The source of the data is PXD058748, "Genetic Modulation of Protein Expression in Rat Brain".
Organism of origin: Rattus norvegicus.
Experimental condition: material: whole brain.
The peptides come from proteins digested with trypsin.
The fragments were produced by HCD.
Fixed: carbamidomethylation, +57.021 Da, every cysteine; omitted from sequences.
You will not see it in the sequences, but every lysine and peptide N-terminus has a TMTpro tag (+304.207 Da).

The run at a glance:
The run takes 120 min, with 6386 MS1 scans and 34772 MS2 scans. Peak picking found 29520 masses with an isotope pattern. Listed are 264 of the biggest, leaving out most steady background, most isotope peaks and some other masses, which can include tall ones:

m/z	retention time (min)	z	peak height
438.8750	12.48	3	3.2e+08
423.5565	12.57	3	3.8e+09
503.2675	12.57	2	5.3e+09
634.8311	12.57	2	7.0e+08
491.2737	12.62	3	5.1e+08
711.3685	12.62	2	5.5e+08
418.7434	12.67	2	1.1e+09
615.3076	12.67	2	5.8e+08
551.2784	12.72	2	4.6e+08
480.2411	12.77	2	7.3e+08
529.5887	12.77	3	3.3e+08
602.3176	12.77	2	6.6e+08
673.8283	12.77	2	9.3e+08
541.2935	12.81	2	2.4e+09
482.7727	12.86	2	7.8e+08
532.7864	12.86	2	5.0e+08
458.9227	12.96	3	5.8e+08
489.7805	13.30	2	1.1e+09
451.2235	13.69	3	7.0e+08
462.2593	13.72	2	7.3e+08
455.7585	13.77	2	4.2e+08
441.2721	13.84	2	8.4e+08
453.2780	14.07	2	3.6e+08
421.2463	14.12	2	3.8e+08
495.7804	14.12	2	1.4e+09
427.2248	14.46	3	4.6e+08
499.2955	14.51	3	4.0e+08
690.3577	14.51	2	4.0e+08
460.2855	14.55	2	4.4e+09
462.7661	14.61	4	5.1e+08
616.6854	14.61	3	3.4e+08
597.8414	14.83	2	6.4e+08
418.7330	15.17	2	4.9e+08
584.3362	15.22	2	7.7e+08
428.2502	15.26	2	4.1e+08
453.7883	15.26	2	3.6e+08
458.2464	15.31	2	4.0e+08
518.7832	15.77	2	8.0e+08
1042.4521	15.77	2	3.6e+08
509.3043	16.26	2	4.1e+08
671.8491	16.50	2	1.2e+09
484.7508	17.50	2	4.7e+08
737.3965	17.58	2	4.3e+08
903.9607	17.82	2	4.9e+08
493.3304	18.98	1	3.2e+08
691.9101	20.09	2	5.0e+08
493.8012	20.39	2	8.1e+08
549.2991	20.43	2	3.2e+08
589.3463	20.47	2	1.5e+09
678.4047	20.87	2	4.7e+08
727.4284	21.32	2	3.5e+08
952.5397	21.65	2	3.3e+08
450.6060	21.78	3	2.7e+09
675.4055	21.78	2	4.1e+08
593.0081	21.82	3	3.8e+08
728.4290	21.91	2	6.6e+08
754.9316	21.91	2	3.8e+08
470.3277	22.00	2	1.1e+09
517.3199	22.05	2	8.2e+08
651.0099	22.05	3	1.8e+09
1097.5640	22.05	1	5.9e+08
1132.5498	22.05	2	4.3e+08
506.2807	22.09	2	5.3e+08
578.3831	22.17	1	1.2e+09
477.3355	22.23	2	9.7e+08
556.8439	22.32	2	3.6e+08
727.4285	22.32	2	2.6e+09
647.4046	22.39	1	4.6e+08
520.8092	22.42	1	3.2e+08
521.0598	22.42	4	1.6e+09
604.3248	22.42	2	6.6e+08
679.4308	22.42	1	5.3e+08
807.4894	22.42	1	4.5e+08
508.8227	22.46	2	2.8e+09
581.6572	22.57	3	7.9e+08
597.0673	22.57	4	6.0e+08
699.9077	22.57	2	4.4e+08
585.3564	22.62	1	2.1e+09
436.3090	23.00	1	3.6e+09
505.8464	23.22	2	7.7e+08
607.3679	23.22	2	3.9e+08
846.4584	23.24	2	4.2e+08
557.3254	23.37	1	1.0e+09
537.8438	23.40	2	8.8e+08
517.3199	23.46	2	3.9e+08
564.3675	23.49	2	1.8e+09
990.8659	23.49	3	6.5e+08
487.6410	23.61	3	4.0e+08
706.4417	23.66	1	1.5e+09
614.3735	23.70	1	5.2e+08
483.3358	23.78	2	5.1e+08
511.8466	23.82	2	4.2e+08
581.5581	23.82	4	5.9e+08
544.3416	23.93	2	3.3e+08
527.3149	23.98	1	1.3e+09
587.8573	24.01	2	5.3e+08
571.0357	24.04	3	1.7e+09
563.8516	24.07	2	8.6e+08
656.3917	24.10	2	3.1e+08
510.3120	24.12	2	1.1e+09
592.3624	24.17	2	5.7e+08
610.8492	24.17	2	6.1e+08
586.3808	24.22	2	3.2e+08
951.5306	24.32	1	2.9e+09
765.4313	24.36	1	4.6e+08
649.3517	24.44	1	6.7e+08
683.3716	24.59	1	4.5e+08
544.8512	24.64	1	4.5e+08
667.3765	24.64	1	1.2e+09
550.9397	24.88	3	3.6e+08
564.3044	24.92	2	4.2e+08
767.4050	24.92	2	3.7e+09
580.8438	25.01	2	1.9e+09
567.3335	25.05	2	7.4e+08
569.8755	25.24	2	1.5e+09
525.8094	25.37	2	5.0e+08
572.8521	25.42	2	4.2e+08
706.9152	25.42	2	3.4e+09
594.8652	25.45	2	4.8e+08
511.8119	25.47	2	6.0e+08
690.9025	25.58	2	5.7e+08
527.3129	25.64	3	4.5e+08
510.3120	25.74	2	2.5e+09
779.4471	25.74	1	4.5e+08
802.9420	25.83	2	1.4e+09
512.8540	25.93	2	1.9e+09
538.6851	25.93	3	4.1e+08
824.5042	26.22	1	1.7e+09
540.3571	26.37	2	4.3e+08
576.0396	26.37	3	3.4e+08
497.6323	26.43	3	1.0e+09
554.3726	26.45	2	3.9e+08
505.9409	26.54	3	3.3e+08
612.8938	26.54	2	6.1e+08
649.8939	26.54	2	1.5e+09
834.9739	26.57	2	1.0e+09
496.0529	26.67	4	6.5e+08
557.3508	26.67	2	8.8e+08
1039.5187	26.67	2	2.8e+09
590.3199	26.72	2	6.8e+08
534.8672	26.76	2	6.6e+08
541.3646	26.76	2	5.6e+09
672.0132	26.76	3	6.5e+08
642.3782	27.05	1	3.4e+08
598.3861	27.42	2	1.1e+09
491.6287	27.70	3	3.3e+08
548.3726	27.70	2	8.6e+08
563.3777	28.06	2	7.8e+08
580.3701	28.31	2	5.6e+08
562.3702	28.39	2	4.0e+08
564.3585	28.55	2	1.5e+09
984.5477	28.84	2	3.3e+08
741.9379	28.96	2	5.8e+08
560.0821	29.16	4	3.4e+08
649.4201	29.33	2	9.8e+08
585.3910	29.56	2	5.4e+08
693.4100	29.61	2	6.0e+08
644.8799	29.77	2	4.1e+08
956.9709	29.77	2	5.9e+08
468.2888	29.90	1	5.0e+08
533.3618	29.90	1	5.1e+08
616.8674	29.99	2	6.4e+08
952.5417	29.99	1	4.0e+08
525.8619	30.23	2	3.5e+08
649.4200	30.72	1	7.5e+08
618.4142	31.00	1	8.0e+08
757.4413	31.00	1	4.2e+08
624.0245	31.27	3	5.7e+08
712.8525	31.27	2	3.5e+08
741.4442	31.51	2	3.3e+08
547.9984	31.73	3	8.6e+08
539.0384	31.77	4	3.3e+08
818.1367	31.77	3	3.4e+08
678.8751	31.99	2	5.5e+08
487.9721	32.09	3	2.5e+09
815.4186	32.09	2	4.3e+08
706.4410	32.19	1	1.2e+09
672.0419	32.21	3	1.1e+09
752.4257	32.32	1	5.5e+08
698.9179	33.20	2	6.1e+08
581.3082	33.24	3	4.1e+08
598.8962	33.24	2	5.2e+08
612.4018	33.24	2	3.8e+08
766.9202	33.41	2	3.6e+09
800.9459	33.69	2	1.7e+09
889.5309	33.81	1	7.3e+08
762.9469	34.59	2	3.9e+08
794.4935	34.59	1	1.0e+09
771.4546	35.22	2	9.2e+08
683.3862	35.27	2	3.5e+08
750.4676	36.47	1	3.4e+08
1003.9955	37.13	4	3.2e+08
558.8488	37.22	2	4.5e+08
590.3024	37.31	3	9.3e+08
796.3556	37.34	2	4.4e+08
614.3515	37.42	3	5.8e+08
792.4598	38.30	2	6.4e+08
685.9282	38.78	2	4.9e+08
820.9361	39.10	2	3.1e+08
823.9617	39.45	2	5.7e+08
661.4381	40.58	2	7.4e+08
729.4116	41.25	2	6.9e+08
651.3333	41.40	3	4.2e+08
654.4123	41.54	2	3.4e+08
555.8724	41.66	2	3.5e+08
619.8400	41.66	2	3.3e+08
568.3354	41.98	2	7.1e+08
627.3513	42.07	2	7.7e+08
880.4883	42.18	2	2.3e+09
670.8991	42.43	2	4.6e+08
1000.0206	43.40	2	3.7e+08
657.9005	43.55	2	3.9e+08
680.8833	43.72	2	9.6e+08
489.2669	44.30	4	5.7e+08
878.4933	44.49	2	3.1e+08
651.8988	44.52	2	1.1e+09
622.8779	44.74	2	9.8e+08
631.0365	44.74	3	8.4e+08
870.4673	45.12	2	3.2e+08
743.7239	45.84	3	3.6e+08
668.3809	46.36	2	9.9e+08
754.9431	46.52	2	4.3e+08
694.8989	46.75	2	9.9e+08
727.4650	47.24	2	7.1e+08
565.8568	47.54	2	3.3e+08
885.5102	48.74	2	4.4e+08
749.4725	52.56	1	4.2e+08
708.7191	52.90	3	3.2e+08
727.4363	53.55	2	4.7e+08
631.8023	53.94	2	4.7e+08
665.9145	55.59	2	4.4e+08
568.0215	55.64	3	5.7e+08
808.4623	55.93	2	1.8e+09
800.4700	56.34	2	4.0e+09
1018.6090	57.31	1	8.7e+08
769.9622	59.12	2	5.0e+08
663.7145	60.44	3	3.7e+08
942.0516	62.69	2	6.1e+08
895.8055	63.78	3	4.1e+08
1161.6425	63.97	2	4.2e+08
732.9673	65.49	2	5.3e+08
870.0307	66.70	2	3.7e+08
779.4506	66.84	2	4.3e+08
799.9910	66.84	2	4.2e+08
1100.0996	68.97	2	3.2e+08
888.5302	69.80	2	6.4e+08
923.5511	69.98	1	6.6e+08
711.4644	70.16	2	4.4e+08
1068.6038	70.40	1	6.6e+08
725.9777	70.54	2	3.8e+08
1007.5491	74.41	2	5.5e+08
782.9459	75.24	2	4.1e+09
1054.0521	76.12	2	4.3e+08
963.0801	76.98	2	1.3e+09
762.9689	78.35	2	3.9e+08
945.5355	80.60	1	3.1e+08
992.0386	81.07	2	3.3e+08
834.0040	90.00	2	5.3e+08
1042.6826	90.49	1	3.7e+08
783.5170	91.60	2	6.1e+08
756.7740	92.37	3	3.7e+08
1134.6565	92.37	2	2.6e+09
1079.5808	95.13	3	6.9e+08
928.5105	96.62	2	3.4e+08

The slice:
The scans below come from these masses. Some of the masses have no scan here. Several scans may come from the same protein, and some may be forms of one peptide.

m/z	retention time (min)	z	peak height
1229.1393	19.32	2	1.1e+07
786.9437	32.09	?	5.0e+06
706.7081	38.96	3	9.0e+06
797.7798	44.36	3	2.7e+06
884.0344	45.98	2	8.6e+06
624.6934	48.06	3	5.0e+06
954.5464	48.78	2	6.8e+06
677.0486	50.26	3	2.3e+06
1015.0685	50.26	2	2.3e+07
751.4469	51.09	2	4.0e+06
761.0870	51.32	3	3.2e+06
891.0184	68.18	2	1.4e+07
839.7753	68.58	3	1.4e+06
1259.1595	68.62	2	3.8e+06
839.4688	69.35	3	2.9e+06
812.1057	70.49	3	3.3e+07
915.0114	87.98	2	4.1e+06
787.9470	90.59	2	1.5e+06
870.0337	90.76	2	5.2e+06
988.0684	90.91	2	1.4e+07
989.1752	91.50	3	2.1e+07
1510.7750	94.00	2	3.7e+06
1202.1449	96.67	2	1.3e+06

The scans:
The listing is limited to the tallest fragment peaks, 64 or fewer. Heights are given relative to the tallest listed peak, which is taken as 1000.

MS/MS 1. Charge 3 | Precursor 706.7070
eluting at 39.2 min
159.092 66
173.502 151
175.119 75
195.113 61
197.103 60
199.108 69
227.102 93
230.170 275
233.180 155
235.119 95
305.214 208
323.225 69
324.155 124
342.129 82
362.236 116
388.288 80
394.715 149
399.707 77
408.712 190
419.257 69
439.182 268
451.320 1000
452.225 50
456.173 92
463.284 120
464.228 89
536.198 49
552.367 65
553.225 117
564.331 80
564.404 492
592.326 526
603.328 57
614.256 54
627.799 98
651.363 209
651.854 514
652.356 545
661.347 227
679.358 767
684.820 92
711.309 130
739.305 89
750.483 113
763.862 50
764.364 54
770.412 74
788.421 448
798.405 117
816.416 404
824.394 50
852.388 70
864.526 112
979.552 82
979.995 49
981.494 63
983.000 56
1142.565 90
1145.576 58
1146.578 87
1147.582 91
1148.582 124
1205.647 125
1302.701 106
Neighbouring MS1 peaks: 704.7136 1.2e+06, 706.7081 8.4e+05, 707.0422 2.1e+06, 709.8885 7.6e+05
Ions assigned: imm W 159.092, int PP 195.113, int PE-CO 199.108, int PE 227.102, int HP 235.119, tag ion 305.214, int PPE 324.155, int PED 342.129, b1 362.236, b5-H2O²⁺ 399.707, b5²⁺ 408.712, int PPED 439.182, y1 451.320, int PEDN 456.173, b2 463.284, int PPEDN 553.225, a3 564.331, y2 564.404, b3 592.326, y7²⁺ 603.328, b9²⁺ 627.799, a4 651.363, y8²⁺ 651.854, y8²⁺+i 652.356, b4-H2O 661.347, b4 679.358, b10²⁺ 684.820, int PPEDNW 739.305, y3 750.483, a5 788.421, b5-H2O 798.405, b5 816.416, y4 864.526, y5 979.552, y7 1205.647, y8 1302.701
Possible identities:
  GTESHPPEDNWLK, 99%
Protein: TGF-beta activated kinase 1/MAP3K7 binding protein 1 (Tab1, A0A0U1RRU5)

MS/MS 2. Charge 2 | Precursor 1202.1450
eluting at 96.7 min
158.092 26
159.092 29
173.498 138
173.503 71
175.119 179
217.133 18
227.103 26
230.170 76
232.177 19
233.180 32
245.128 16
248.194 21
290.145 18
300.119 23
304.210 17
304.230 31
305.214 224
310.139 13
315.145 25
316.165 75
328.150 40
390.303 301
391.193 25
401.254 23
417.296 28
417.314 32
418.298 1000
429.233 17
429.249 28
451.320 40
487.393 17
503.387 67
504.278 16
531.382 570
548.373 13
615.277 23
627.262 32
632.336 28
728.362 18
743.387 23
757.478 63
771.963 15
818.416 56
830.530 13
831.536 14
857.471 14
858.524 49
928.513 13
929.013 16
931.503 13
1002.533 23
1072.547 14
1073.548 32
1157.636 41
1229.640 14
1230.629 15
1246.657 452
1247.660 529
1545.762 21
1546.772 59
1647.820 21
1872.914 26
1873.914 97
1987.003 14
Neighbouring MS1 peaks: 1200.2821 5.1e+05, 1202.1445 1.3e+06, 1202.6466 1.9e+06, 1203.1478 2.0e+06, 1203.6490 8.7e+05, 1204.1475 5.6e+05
Ions assigned: y1-NH3 158.092, imm W 159.092, y1 175.119, int PF-CO 217.133, int PE 227.103, int PF 245.128, y2 290.145, int PSD 300.119, tag ion 305.214, int PET-H2O 310.139, int WQ 315.145, int PFA 316.165, int PET 328.150, a1 390.303, y3 391.193, b1 418.298, int PFAI 429.249, a2 503.387, y4 504.278, b2 531.382, int PSDPFA 615.277, int PETPSD 627.262, y5 632.336, int PFAIWQ 743.387, b4 757.478, y6 818.416, a5 830.530, a5+i 831.536, b5 858.524, y7 931.503, y8 1002.533, b8 1157.636, y10-NH3 1229.640, y10 1246.657, y10+i 1247.660, y13 1545.762, y16 1872.914
Possible identities:
  LLPETPSDPFAIWQITDR, 99%
Protein: Collagen type XII alpha 1 chain (Col12a1, A0A0G2KAJ7)

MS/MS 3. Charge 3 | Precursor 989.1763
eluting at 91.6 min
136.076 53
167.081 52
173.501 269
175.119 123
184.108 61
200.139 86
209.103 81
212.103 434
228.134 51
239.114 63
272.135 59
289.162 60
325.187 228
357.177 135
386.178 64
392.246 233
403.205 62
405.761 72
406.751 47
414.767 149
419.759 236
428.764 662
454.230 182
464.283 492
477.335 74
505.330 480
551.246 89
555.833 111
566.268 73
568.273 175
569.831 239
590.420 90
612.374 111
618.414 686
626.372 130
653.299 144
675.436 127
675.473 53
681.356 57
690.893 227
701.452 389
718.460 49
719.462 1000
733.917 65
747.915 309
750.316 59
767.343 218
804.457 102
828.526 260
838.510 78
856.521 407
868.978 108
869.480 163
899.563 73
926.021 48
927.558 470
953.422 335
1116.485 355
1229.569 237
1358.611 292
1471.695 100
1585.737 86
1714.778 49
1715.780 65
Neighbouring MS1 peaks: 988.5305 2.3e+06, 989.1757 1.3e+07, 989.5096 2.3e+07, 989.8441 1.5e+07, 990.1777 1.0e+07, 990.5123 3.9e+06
Ions assigned: imm Y 136.076, y1 175.119, int PN-CO 184.108, int NL-CO 200.139, int HA 209.103, int PN 212.103, int NL 228.134, int TH 239.114, y2-NH3 272.135, y2 289.162, int PNL 325.187, int NLE 357.177, y3-NH3 386.178, b1 392.246, y3 403.205, b5-H2O²⁺ 419.759, b5²⁺ 428.764, int PNLE 454.230, b6²⁺ 464.283, a2 477.335, b2 505.330, y4 566.268, int PNLEN 568.273, b8²⁺ 569.831, a3 590.420, b3 618.414, b9²⁺ 626.372, y5 653.299, int PNLENI 681.356, b10²⁺ 690.893, b4-H2O 701.452, b4 719.462, b11²⁺ 747.915, y6-NH3 750.316, y6 767.343, b12²⁺ 804.457, a5 828.526, b5-H2O 838.510, b5 856.521, b13²⁺ 868.978, b13²⁺+i 869.480, a6 899.563, b6 927.558, y7 953.422, y8 1116.485, y9 1229.569, y10 1358.611, y11 1471.695, y12 1585.737, y13 1714.778, y13+i 1715.780
Possible identities:
  SLITHAPNLENIELYWNSYNNR, 99%
Protein: Protein NDRG2 (Ndrg2, Q8VBU2)

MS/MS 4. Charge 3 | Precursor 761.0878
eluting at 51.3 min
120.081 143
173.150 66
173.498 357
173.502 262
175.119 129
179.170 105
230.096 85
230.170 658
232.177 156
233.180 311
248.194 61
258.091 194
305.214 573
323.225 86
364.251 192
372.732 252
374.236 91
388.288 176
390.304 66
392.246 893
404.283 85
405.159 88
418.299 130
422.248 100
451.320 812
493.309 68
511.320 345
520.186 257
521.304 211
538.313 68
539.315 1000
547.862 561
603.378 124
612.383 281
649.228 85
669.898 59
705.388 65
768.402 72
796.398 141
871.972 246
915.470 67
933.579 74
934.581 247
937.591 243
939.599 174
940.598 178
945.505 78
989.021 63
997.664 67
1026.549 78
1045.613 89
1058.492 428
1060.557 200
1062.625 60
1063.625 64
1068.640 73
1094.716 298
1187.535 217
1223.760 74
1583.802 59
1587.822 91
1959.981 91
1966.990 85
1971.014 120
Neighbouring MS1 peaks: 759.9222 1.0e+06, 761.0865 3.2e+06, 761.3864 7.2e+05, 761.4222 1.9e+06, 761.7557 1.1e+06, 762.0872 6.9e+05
Ions assigned: imm F 120.081, int PC-CO 230.096, int PC 258.091, tag ion 305.214, a1 364.251, b1 392.246, int FPC 405.159, y1 451.320, a2 511.320, int PCFD 520.186, b2-H2O 521.304, b2 539.315, y4²⁺ 547.862, y5-H2O²⁺ 603.378, y5²⁺ 612.383, int PCFDE 649.228, y6²⁺ 669.898, a4 768.402, b4 796.398, y9²⁺ 871.972, y10²⁺ 945.505, y3 997.664, b6 1058.492, y4 1094.716, b7 1187.535, y5 1223.760
Possible identities:
  SFPCFDEPNKK, 99%
Protein: Glutamyl aminopeptidase (Enpep, P50123)

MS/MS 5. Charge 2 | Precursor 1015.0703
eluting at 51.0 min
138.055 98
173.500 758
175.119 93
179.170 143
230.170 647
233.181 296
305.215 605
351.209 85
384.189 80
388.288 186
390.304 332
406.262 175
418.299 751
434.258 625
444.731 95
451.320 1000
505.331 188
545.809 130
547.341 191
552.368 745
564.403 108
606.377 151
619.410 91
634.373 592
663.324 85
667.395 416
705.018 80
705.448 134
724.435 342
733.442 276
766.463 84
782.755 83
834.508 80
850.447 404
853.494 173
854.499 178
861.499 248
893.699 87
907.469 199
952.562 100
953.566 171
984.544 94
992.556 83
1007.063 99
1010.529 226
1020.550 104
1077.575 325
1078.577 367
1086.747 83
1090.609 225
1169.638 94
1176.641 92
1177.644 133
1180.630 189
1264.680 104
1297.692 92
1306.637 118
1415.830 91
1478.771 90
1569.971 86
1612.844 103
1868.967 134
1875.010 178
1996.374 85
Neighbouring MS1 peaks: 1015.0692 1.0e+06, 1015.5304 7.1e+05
Ions assigned: tag ion 305.215, a1 390.304, b1 418.299, y1 451.320, b2 505.331, y2 552.368, a3 606.377, b3 634.373, y3 667.395, a4 705.448, b4 733.442, y4 766.463, y5 853.494, y5+i 854.499, b5 861.499, y6 952.562, b7 1077.575, b7+i 1078.577, b8 1176.641, b8+i 1177.644
Possible identities:
  ISEVQTDVSVDTK, 99%
Protein: Twinfilin-1 (Twf1, Q5RJR2)
Further peaks fit a co-eluting peptide: EISTDGLGGGDCLK (2+), giving b2 547.341, y2 564.403, y3 724.435, b5 850.447, b6 907.469, y7 1010.529, b7 1020.550, y9 1180.630, b11 1306.637

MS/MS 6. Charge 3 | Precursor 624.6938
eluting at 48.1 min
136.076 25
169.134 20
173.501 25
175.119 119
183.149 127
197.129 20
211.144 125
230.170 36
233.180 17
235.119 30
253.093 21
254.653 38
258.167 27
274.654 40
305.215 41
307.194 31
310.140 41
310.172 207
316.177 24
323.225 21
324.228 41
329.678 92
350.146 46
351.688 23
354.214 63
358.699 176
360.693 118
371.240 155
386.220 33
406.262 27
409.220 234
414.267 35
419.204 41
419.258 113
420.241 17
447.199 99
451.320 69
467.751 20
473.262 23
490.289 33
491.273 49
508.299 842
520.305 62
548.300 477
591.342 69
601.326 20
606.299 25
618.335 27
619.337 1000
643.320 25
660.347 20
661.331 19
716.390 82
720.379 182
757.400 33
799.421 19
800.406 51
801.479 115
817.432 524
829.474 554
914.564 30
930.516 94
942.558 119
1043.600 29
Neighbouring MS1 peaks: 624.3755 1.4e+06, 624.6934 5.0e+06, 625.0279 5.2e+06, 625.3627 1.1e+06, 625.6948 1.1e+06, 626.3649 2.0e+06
Ions assigned: int PV-CO 169.134, y1 175.119, int PL-CO 183.149, int PV 197.129, int PL 211.144, int HP 235.119, int DH 253.093, y4²⁺ 254.653, tag ion 305.215, int PPD 310.140, int PLI 324.228, int PDH 350.146, y6-H2O²⁺ 351.688, y3-NH3 354.214, y6²⁺ 360.693, y3 371.240, y7²⁺ 409.220, b1 419.258, int PPDH 447.199, y4-H2O 490.289, y4-NH3 491.273, y4 508.299, a2 520.305, b2 548.300, a3 591.342, b3-H2O 601.326, y5-NH3 606.299, b3 619.337, int PPDHPV 643.320, b4 716.390, y6 720.379, y7-H2O 799.421, y7-NH3 800.406, a5 801.479, y7 817.432, b5 829.474, a6 914.564, y8 930.516, b6 942.558, y9 1043.600
Possible identities:
  NEAPLILPPDHPVR, 99%
Protein: Voltage-gated delayed rectifier potassium channel KCNH1 (Kcnh1, Q63472)

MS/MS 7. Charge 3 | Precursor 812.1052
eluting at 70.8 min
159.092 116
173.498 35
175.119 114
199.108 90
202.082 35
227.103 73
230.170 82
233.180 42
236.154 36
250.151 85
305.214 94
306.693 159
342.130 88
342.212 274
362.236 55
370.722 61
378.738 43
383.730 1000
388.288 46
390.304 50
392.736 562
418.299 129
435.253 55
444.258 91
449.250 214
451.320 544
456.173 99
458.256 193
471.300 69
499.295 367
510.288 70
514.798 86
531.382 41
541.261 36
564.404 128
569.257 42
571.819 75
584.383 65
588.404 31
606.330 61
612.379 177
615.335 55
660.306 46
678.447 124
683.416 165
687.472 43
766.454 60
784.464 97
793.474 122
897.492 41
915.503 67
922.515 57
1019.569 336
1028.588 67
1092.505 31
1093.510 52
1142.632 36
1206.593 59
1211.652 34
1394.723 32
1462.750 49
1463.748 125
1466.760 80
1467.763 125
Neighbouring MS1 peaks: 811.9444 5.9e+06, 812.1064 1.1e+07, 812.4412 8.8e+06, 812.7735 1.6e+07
Ions assigned: imm W 159.092, int PE-CO 199.108, int NS 202.082, int PE 227.103, b2²⁺ 250.151, tag ion 305.214, b3²⁺ 306.693, int PED 342.130, b4²⁺ 342.212, b1 362.236, b5-H2O²⁺ 383.730, b5²⁺ 392.736, b6-H2O²⁺ 449.250, y1 451.320, int PEDN 456.173, b6²⁺ 458.256, a2 471.300, b2 499.295, y6²⁺ 510.288, b7²⁺ 514.798, y2 564.404, int PEDNI 569.257, b8²⁺ 571.819, a3 584.383, b9-H2O²⁺ 606.330, b3 612.379, b9²⁺ 615.335, y3 678.447, b4 683.416, b5-H2O 766.454, b5 784.464, y4 793.474, b6-H2O 897.492, b6 915.503, y5 922.515, y6 1019.569, b7 1028.588, b8 1142.632, b9-H2O 1211.652
Possible identities:
  GHIATMLNSWPEDNIK, 99%
Protein: Malic enzyme (Me3, A0A0G2K4C6)

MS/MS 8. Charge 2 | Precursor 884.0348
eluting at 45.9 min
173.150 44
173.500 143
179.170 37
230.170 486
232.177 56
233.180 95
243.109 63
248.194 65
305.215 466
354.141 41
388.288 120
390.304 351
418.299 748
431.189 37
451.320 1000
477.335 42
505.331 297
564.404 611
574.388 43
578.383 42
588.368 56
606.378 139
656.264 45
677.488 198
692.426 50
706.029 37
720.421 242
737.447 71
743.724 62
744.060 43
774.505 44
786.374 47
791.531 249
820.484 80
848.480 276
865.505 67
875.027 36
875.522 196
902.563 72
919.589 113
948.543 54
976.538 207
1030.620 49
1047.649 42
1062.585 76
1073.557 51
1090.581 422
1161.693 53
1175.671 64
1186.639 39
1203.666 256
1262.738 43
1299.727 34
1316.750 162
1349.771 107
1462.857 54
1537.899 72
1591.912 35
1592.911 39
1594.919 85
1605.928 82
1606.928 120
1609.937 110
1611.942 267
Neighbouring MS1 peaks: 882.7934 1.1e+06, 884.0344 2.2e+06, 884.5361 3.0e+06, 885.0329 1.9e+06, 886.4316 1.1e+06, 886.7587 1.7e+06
Ions assigned: int NQ 243.109, tag ion 305.215, a1 390.304, b1 418.299, int STNQ 431.189, y1 451.320, a2 477.335, b2 505.331, y2 564.404, a3 578.383, b3-H2O 588.368, b3 606.378, y3 677.488, a4 692.426, b4 720.421, y4-NH3 774.505, y4 791.531, a5 820.484, b5 848.480, p-H2O²⁺ 875.027, p-NH3²⁺ 875.522, y5-NH3 902.563, y5 919.589, a6 948.543, b6 976.538, y6-NH3 1030.620, y6 1047.649, a7 1062.585, b7-NH3 1073.557, b7 1090.581, y7 1161.693, a8 1175.671, b8-NH3 1186.639, b8 1203.666, y8 1262.738, b9-NH3 1299.727, b9 1316.750, y9 1349.771
Possible identities:
  LSTNQQNILK, 99%
Protein: Transmembrane protein 33 (Tmem33, Q9Z142)

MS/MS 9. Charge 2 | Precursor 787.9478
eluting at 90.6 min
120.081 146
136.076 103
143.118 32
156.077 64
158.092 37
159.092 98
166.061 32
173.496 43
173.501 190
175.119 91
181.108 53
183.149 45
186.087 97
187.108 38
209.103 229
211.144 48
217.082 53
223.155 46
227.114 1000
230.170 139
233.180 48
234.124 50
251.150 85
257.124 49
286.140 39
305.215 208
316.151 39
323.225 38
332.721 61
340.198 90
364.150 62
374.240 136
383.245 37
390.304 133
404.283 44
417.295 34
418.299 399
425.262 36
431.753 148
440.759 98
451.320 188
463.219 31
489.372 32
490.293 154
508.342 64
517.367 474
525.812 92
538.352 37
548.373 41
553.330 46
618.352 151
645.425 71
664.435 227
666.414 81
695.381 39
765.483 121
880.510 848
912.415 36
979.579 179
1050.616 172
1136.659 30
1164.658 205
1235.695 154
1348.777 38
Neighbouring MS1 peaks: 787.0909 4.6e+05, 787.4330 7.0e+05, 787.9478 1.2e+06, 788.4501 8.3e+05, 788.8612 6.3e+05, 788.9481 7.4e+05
Ions assigned: imm F 120.081, int AN-CO 158.092, int AN 186.087, y2-H2O 209.103, int TD 217.082, int IH-CO 223.155, y2 227.114, int IH 251.150, int ANA 257.124, int DVA 286.140, tag ion 305.215, int TDV 316.151, y3 340.198, int FTD 364.150, a1 390.304, b1 418.299, int VFTD 463.219, a2 489.372, b2 517.367, b3 664.435, y7 695.381, b4 765.483, b5 880.510, b6 979.579, b7 1050.616, a8 1136.659, b8 1164.658, b9 1235.695, b10 1348.777
Possible identities:
  LVFTDVANAIHA, 99%
Protein: Uncharacterized protein (C8h3orf18, A6I2W8)

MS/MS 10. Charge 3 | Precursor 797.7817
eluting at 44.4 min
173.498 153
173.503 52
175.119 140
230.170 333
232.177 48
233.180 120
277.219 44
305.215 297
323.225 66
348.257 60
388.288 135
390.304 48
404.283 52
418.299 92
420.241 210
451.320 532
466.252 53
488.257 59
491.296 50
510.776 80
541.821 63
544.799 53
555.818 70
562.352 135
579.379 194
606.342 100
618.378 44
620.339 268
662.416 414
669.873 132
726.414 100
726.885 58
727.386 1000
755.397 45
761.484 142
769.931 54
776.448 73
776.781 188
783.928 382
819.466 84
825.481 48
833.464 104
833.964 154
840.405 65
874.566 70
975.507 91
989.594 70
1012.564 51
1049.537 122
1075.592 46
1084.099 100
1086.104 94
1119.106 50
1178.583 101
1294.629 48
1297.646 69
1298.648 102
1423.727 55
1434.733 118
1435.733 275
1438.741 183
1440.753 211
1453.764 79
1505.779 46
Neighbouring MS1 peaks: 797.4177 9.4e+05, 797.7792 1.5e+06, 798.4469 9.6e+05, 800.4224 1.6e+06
Ions assigned: tag ion 305.215, b1 420.241, y1 451.320, int LVM[+15.9949]Q 488.257, b3²⁺ 491.296, b4²⁺ 555.818, y2-NH3 562.352, y2 579.379, b5²⁺ 620.339, y3-CH4SO 662.416, b6²⁺ 669.873, y3 726.414, b7²⁺ 727.386, y4-CH4SO 761.484, p-CH4SO³⁺ 776.448, p-CH4SO³⁺+i 776.781, b8²⁺ 783.928, y4 825.481, b9²⁺ 833.464, b9²⁺+i 833.964, y5-CH4SO 874.566, y6-CH4SO 989.594, b7 1453.764
Possible identities:
  DKEEEVDLVM[+15.9949]QK, 99%
Protein: Serine/threonine-protein kinase MRCK alpha (Cdc42bpa, O54874)

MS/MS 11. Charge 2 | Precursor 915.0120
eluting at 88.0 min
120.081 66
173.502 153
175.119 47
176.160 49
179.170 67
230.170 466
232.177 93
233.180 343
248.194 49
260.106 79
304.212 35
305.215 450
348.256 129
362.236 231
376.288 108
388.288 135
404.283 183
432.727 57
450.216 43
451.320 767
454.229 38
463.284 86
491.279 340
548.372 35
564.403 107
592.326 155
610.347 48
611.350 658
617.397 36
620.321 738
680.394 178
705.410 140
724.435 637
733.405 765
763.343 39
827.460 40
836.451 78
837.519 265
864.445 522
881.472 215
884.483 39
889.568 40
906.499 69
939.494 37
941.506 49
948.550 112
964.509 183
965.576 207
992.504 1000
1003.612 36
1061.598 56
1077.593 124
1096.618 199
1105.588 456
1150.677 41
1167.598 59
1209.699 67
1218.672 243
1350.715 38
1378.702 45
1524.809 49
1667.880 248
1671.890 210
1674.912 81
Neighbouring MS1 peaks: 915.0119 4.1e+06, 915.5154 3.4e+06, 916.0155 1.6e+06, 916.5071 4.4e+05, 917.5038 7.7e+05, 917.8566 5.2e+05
Ions assigned: int MQ 260.106, tag ion 305.215, b1 362.236, y1 451.320, a2 463.284, b2 491.279, a3 592.326, y2 611.350, b3 620.321, a4 705.410, y3 724.435, b4 733.405, a5 836.451, y4 837.519, b5 864.445, p-NH3²⁺ 906.499, y5-NH3 948.550, a6 964.509, y5 965.576, b6 992.504, a7 1077.593, y6 1096.618, b7 1105.588, y7 1209.699, b8 1218.672, a9 1350.715, b9 1378.702
Possible identities:
  GEELMQILCK, 99%
Protein: CD34 antigen (Predicted) (Cd34, A0A0G2K983)
Further peaks fit a co-eluting peptide: VFEFGGPEVLK (2+), giving y2 564.403, b3 680.394, b4 827.460, b5 884.483, y5 889.568, b6 941.506, y7 1003.612, y8 1150.677, b8 1167.598

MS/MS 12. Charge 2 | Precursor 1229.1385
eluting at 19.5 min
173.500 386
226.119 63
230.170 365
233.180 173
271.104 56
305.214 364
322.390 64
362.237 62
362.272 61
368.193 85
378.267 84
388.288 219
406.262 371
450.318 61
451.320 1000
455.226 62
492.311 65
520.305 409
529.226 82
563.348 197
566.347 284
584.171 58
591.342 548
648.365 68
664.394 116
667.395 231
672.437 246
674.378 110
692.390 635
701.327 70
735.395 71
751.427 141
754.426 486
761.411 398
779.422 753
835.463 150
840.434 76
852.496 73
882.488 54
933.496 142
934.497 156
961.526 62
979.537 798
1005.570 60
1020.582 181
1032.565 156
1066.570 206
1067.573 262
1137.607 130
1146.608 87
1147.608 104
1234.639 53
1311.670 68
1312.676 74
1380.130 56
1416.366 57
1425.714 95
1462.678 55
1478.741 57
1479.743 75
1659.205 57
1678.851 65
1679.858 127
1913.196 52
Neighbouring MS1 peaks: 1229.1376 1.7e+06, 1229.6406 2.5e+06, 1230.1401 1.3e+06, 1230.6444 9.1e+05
Ions assigned: int PQ 226.119, tag ion 305.214, int PGVN 368.193, a1 378.267, b1 406.262, y1 451.320, int PGVNS 455.226, a2 492.311, b2 520.305, int PQSTD 529.226, a3 563.348, y2 566.347, b3 591.342, a4 664.394, y3 667.395, b4-H2O 674.378, b4 692.390, a5 751.427, y4 754.426, b5-H2O 761.411, b5 779.422, y5 882.488, b7 933.496, b7+i 934.497, y6-H2O 961.526, y6 979.537, b8 1032.565, y7 1066.570, y7+i 1067.573, y8 1137.607, b9 1146.608, b9+i 1147.608, y10 1311.670, y10+i 1312.676, y11 1425.714, b13 1478.741, b13+i 1479.743, y14 1678.851, y14+i 1679.858
Possible identities:
  TNATSPGVNSSASPQSTDK, 99%
Protein: SLIT-ROBO Rho GTPase-activating protein 2 (Srgap2, D4A208)

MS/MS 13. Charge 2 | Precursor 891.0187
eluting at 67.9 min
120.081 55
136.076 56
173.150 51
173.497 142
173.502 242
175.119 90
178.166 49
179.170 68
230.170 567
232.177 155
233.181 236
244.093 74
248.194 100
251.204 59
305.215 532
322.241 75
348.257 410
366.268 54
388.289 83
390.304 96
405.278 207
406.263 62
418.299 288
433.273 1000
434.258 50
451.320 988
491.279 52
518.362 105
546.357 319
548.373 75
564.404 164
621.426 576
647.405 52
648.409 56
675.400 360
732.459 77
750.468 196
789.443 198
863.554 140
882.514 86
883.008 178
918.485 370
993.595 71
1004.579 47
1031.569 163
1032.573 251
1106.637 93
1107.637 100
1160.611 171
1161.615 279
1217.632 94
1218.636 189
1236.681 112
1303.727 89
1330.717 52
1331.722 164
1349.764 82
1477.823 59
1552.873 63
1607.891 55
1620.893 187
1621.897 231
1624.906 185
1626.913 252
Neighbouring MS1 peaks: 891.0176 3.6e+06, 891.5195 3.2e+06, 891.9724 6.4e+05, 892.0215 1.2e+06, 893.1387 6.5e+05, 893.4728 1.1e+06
Ions assigned: int EN 244.093, tag ion 305.215, a1 405.278, b1 433.273, y1 451.320, a2 518.362, b2 546.357, y2 564.404, y3 621.426, a3 647.405, b3 675.400, y4-H2O 732.459, y4 750.468, b4 789.443, y5 863.554, b5 918.485, b6 1031.569, y7 1106.637, y7+i 1107.637, b7 1160.611, b8 1217.632, b9 1330.717
Possible identities:
  QLENELEGLK, 99%
Protein: Serine/threonine-protein kinase MRCK alpha (Cdc42bpa, O54874)

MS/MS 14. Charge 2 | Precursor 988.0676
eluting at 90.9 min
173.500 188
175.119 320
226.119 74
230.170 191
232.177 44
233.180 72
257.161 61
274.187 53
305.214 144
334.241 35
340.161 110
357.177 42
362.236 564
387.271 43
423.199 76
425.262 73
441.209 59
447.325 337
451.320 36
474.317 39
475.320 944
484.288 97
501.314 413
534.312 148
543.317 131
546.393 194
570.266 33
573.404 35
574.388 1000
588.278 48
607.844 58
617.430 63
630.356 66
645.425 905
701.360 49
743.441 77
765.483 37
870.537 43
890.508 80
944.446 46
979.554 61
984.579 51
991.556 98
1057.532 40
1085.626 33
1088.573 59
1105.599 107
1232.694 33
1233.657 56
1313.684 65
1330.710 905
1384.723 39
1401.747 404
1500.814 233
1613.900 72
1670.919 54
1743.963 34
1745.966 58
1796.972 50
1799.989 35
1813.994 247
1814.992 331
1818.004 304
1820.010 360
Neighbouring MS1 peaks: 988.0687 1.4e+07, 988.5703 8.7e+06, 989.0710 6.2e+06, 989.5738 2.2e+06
Ions assigned: y1 175.119, int PQ 226.119, y2-NH3 257.161, y2 274.187, tag ion 305.214, a1 334.241, int PQN 340.161, int LEN 357.177, b1 362.236, y3 387.271, int PQNT 441.209, a2 447.325, b2 475.320, y4-NH3 484.288, y4 501.314, a3 546.393, b3 574.388, int PQNTF 588.278, a4 617.430, y5 630.356, b4 645.425, int PQNTFL 701.360, y6 743.441, b6 870.537, y7 890.508, p-NH3²⁺ 979.554, b7 984.579, y8 991.556, b8 1085.626, y9-NH3 1088.573, y9 1105.599, b9 1232.694, y10 1233.657, y11-NH3 1313.684, y11 1330.710, y12-NH3 1384.723, y12 1401.747, y13 1500.814, y14 1613.900
Possible identities:
  GLVAPQNTFLENIVR, 99%
Protein: Voltage-gated delayed rectifier potassium channel KCNH1 (Kcnh1, Q63472) (or a close relative)

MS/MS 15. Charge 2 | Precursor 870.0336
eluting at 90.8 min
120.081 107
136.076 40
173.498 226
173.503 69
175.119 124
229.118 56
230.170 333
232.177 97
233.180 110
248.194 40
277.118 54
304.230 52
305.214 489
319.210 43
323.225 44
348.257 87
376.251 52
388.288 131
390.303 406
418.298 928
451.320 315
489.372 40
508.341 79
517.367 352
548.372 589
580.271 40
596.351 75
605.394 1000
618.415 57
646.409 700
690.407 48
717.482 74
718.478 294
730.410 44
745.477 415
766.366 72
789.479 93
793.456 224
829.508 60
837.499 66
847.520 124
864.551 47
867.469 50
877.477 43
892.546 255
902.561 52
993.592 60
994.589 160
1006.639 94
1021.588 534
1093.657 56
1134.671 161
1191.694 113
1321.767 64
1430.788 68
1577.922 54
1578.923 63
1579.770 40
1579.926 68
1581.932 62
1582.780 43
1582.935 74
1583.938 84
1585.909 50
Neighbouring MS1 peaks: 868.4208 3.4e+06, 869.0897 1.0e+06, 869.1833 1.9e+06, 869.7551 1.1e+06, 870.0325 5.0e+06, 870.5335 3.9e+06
Ions assigned: imm F 120.081, int VE 229.118, int FE 277.118, tag ion 305.214, a1 390.303, b1 418.298, y1 451.320, a2 489.372, b2 517.367, y2 548.372, y3 605.394, a3 618.415, b3 646.409, a4 717.482, y4 718.478, b4 745.477, y5-H2O 829.508, y5 847.520, a5 864.551, b5 892.546, a6 993.592, y6 994.589, b6 1021.588, y7 1093.657, b7 1134.671, b8 1191.694, y9 1321.767
Possible identities:
  IVEVFEIGPK, 99%
Protein: Collagen type XII alpha 1 chain (Col12a1, A0A0G2KAJ7)

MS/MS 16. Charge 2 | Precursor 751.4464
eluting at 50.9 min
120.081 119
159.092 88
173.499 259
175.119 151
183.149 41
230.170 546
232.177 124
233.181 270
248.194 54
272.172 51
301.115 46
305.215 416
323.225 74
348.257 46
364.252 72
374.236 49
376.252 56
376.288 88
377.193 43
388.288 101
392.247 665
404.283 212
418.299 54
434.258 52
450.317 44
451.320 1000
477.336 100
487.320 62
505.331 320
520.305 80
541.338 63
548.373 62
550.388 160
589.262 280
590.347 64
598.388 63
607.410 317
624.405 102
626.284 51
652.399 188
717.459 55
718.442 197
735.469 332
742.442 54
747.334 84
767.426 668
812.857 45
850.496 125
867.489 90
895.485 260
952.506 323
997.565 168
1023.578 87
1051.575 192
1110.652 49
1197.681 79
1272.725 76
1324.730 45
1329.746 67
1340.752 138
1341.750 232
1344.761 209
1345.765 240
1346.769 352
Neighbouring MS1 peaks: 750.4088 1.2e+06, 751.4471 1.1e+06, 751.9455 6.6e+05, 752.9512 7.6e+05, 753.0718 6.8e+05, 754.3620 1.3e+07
Ions assigned: imm F 120.081, int DQG 301.115, tag ion 305.215, a1 364.252, b1 392.247, y1 451.320, a2 477.336, b2-H2O 487.320, b2 505.331, y2 550.388, y3 607.410, a3 624.405, b3 652.399, y4-H2O 717.459, y4-NH3 718.442, y4 735.469, p-H2O²⁺ 742.442, b4 767.426, y5 850.496, a5 867.489, b5 895.485, b6 952.506, y6 997.565, a7 1023.578, b7 1051.575, y7 1110.652
Possible identities:
  SLFDQGVK, 99%
Protein: GA binding protein transcription factor subunit alpha (Gabpa, D4ACQ9)

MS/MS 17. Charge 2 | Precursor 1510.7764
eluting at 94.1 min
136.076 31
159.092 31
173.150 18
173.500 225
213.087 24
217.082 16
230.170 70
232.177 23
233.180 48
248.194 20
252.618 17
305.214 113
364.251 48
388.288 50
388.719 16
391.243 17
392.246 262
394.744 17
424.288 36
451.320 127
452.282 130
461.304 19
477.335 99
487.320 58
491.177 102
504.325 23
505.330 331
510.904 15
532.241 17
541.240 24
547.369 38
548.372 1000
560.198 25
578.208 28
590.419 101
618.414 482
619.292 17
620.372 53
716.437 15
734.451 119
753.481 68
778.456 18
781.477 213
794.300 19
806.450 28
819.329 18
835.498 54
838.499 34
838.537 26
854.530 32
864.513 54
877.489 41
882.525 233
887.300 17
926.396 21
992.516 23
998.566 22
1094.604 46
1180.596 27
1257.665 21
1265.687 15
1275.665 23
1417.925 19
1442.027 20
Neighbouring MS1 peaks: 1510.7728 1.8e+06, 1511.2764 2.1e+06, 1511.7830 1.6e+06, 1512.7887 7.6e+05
Ions assigned: imm Y 136.076, imm W 159.092, int PD 213.087, int DT 217.082, tag ion 305.214, a1 364.251, b1 392.246, y1 451.320, a2 477.335, b2-H2O 487.320, int PDYD 491.177, b2 505.330, y2 548.372, int PDYDS 578.208, a3 590.419, b3 618.414, y3-H2O 716.437, y3 734.451, a4 753.481, b4 781.477, y4 835.498, a5 854.530, b5-H2O 864.513, b5 882.525, y5 998.566, b7 1094.604, b8 1257.665
Possible identities:
  SLIYTPDYDSFSLDTYTWPK, 99%
Protein: Malic enzyme (Me3, A0A0G2K4C6)

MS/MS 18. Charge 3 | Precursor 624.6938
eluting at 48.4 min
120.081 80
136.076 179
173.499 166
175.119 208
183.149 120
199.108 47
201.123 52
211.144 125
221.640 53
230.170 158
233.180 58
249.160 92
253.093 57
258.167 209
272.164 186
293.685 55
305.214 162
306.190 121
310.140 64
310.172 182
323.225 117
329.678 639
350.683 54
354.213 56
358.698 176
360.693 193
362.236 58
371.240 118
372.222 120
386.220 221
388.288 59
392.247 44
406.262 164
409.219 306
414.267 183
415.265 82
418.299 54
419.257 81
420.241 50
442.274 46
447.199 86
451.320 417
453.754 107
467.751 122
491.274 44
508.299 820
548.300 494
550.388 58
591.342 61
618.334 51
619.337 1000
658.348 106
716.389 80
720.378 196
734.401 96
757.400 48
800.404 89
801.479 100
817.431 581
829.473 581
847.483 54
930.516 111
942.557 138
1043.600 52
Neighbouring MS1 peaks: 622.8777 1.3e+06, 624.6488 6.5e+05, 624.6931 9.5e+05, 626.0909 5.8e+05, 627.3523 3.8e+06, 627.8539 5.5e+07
Same precursor as scan 6 and at about the same time. Shared peaks include scan 6's y3, y4, y6, y6²⁺, y7, y7²⁺, y8 and y9.
Ions assigned: y1 175.119, int PL-CO 183.149, int PL 211.144, int DH 253.093, tag ion 305.214, int PPD 310.140, y3-NH3 354.213, y6²⁺ 360.693, y3 371.240, y7²⁺ 409.219, b1 419.257, int PPDH 447.199, y4-NH3 491.274, y4 508.299, b2 548.300, a3 591.342, b3 619.337, b4 716.389, y6 720.378, y7-NH3 800.404, a5 801.479, y7 817.431, b5 829.473, y8 930.516, b6 942.557, y9 1043.600
Possible identities:
  NEAPLILPPDHPVR, 99%
Protein: Voltage-gated delayed rectifier potassium channel KCNH1 (Kcnh1, Q63472)

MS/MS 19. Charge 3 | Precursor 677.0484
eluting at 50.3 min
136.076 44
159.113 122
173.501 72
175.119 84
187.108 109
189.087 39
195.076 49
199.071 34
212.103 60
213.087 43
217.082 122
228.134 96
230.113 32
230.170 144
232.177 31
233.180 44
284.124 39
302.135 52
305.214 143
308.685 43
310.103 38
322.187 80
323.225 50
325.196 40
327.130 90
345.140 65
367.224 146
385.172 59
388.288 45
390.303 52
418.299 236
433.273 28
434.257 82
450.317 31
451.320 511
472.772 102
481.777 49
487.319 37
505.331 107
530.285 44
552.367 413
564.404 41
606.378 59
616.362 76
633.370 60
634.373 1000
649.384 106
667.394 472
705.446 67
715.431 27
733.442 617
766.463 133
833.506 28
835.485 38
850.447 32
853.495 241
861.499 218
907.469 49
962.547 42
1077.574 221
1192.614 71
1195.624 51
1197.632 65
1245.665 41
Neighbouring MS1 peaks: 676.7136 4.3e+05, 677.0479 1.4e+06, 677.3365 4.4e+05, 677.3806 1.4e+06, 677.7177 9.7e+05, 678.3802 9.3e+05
Same neutral mass as scan 5, at another charge. Shared peaks include that scan's b4, b5, b7, y1, y2, y3, y4 and y5.
Ions assigned: int VS-CO 159.113, int VS 187.108, int SE-CO 189.087, int SE-H2O 199.071, int QT-H2O 212.103, int SE 217.082, int VQ 228.134, int QT 230.113, int DVS-H2O 284.124, int DVS 302.135, tag ion 305.214, y3-H2O²⁺ 325.196, int QTD-H2O 327.130, int QTD 345.140, a1 390.303, b1 418.299, y1 451.320, b2-H2O 487.319, b2 505.331, y2 552.367, a3 606.378, b3-H2O 616.362, b3 634.373, y3-H2O 649.384, y3 667.394, a4 705.446, b4-H2O 715.431, b4 733.442, y4 766.463, a5 833.506, y5-H2O 835.485, y5 853.495, b5 861.499, b6 962.547, b7 1077.574, b9-H2O 1245.665
Possible identities:
  ISEVQTDVSVDTK, 99%
Protein: Twinfilin-1 (Twf1, Q5RJR2)

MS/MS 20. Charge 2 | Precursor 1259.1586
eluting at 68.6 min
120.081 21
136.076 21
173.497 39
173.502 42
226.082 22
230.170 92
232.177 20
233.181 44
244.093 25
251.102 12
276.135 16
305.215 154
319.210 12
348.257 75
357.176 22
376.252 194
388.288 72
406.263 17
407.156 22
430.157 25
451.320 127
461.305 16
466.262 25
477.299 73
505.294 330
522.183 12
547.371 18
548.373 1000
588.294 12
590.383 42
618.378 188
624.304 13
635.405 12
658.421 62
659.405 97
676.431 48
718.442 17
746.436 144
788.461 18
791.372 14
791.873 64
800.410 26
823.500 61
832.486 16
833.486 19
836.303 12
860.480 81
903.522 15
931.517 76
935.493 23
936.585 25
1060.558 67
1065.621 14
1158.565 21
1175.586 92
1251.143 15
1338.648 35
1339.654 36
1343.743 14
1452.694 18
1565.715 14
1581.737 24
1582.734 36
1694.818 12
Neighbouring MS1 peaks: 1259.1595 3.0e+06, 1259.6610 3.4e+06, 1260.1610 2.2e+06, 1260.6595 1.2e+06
Ions assigned: imm F 120.081, imm Y 136.076, int NE-H2O 226.082, int NE 244.093, int FQ 276.135, tag ion 305.215, a1 348.257, int NEI 357.176, b1 376.252, int YNE 407.156, int NAED 430.157, y1 451.320, a2 477.299, b2 505.294, int EDYN 522.183, y2 548.373, a3 590.383, b3 618.378, y3-H2O 658.421, y3-NH3 659.405, y3 676.431, a4 718.442, b4 746.436, y4 823.500, a5 832.486, b5 860.480, a6 903.522, b6 931.517, y5 936.585, b7 1060.558, y6 1065.621, b8-NH3 1158.565, b8 1175.586, b9 1338.648, b9+i 1339.654, b10 1452.694, b11 1581.737, b11+i 1582.734, b12 1694.818
Possible identities:
  AEIQNAEDYNEIFQPK, 99%
Protein: Katanin p80 WD40 repeat-containing subunit B1 (Katnb1, A0A0G2JX20)

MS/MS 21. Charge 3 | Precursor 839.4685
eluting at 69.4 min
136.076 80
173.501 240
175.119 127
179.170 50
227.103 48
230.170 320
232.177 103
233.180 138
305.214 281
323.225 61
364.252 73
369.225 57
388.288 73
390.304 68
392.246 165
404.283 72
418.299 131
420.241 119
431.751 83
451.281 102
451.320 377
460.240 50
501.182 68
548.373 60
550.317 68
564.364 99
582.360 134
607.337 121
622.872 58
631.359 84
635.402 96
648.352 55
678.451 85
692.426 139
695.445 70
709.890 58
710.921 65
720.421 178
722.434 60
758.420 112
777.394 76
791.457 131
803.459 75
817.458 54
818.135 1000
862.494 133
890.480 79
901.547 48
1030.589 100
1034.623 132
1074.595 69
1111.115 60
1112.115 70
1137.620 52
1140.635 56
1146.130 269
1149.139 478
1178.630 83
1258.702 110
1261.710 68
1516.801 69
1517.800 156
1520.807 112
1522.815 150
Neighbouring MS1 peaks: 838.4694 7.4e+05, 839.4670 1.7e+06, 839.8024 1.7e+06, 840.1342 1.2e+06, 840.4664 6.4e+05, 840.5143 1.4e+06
Ions assigned: tag ion 305.214, a1 364.252, b1 392.246, y1 451.320, b3 550.317, y2 582.360, b4 607.337, a5 692.426, y3 695.445, y9²⁺ 710.921, b5 720.421, b6 791.457, p-CH4SO³⁺ 818.135, b7 862.494, y13-NH3²⁺ 890.480, y6 1034.623, p²⁺ 1258.702
Possible identities:
  SGTGIAAM[+15.9949]SVMRPELIMK, 80%
  SGTGIAAMSVM[+15.9949]RPELIMK, 20%
Protein: V-type proton ATPase 16 kDa proteolipid subunit c (Atp6v0c, P63081)

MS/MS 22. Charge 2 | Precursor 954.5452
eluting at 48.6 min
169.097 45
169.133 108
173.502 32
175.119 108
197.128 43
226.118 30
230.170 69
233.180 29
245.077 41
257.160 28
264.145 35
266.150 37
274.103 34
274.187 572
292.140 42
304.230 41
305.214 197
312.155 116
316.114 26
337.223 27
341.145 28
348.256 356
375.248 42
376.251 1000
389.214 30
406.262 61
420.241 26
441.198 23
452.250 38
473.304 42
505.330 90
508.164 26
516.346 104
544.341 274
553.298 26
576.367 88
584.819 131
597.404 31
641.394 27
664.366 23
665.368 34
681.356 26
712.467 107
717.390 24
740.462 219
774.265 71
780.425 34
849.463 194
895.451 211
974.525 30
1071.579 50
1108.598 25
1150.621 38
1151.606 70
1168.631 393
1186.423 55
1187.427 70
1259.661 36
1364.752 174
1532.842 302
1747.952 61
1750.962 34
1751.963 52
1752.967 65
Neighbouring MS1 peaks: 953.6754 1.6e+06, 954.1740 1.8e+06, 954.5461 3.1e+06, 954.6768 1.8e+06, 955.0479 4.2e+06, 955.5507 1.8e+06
Ions assigned: int PA 169.097, int PV-CO 169.133, y1 175.119, int PV 197.128, y2-NH3 257.160, int PAP 266.150, y2 274.187, tag ion 305.214, a1 348.256, b1 376.251, y3 389.214, int PPGTV 452.250, b2 473.304, a3 516.346, b3 544.341, int PPGTVT 553.298, y11²⁺ 584.819, b4 641.394, a5 712.467, y6 717.390, b5 740.462, y9 974.525, y10 1071.579, y11-H2O 1150.621, y11-NH3 1151.606, y11 1168.631, y13 1364.752, y15 1532.842
Possible identities:
  APAPVPPGTVTQVDVR, 99%
Protein: Epidermal growth factor receptor kinase substrate 8 (Eps8, F1M3L7)

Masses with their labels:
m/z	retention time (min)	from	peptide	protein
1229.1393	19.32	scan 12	TNATSPGVNSSASPQSTDK	Srgap2
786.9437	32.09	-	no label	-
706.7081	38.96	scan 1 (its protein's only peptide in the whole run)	GTESHPPEDNWLK	Tab1 (rests on one peptide)
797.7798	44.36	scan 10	DKEEEVDLVM[+15.9949]QK	Cdc42bpa
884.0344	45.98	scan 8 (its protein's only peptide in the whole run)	LSTNQQNILK	Tmem33 (rests on one peptide)
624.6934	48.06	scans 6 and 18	NEAPLILPPDHPVR	Kcnh1
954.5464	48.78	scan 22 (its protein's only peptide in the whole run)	APAPVPPGTVTQVDVR	Eps8 (rests on one peptide)
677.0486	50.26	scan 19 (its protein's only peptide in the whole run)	ISEVQTDVSVDTK	Twf1 (rests on one peptide)
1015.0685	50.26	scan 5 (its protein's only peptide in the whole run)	ISEVQTDVSVDTK	Twf1 (rests on one peptide)
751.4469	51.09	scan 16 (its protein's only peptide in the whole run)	SLFDQGVK	Gabpa (rests on one peptide)
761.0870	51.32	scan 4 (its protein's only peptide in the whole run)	SFPCFDEPNKK	Enpep (rests on one peptide)
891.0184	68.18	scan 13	QLENELEGLK	Cdc42bpa
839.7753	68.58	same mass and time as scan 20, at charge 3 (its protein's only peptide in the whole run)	AEIQNAEDYNEIFQPK	Katnb1 (rests on one peptide)
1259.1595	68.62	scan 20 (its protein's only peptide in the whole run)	AEIQNAEDYNEIFQPK	Katnb1 (rests on one peptide)
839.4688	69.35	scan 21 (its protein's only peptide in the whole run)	SGTGIAAM[+15.9949]SVMRPELIMK (site uncertain)	Atp6v0c (rests on one peptide)
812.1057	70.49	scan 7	GHIATMLNSWPEDNIK	Me3
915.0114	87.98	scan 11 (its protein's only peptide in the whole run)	GEELMQILCK	Cd34 (rests on one peptide)
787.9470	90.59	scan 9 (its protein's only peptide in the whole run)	LVFTDVANAIHA	C8h3orf18 (rests on one peptide)
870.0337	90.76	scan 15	IVEVFEIGPK	Col12a1
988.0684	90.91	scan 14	GLVAPQNTFLENIVR	Kcnh1 (or a close relative)
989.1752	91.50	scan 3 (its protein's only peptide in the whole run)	SLITHAPNLENIELYWNSYNNR	Ndrg2 (rests on one peptide)
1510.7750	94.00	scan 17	SLIYTPDYDSFSLDTYTWPK	Me3
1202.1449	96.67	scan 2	LLPETPSDPFAIWQITDR	Col12a1

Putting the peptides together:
- Scans 2 and 15: 2 peptides of Collagen type XII alpha 1 chain (Col12a1, A0A0G2KAJ7). These scans cover residues 1225-1234 and 2586-2603 of its 3064 residues.
- Scans 6, 14 and 18: 2 peptides of Voltage-gated delayed rectifier potassium channel KCNH1 (Kcnh1, Q63472). These scans cover residues 9-23 and 698-711 of its 962 residues. 1 of the peptides could also come from a close relative.
- Scans 7 and 17: 2 peptides of Malic enzyme (Me3, A0A0G2K4C6). These scans cover residues 166-181 and 631-650 of its 658 residues.
- Scans 10 and 13: 2 peptides of Serine/threonine-protein kinase MRCK alpha (Cdc42bpa, O54874). These scans cover residues 602-613 and 658-667 of its 1732 residues.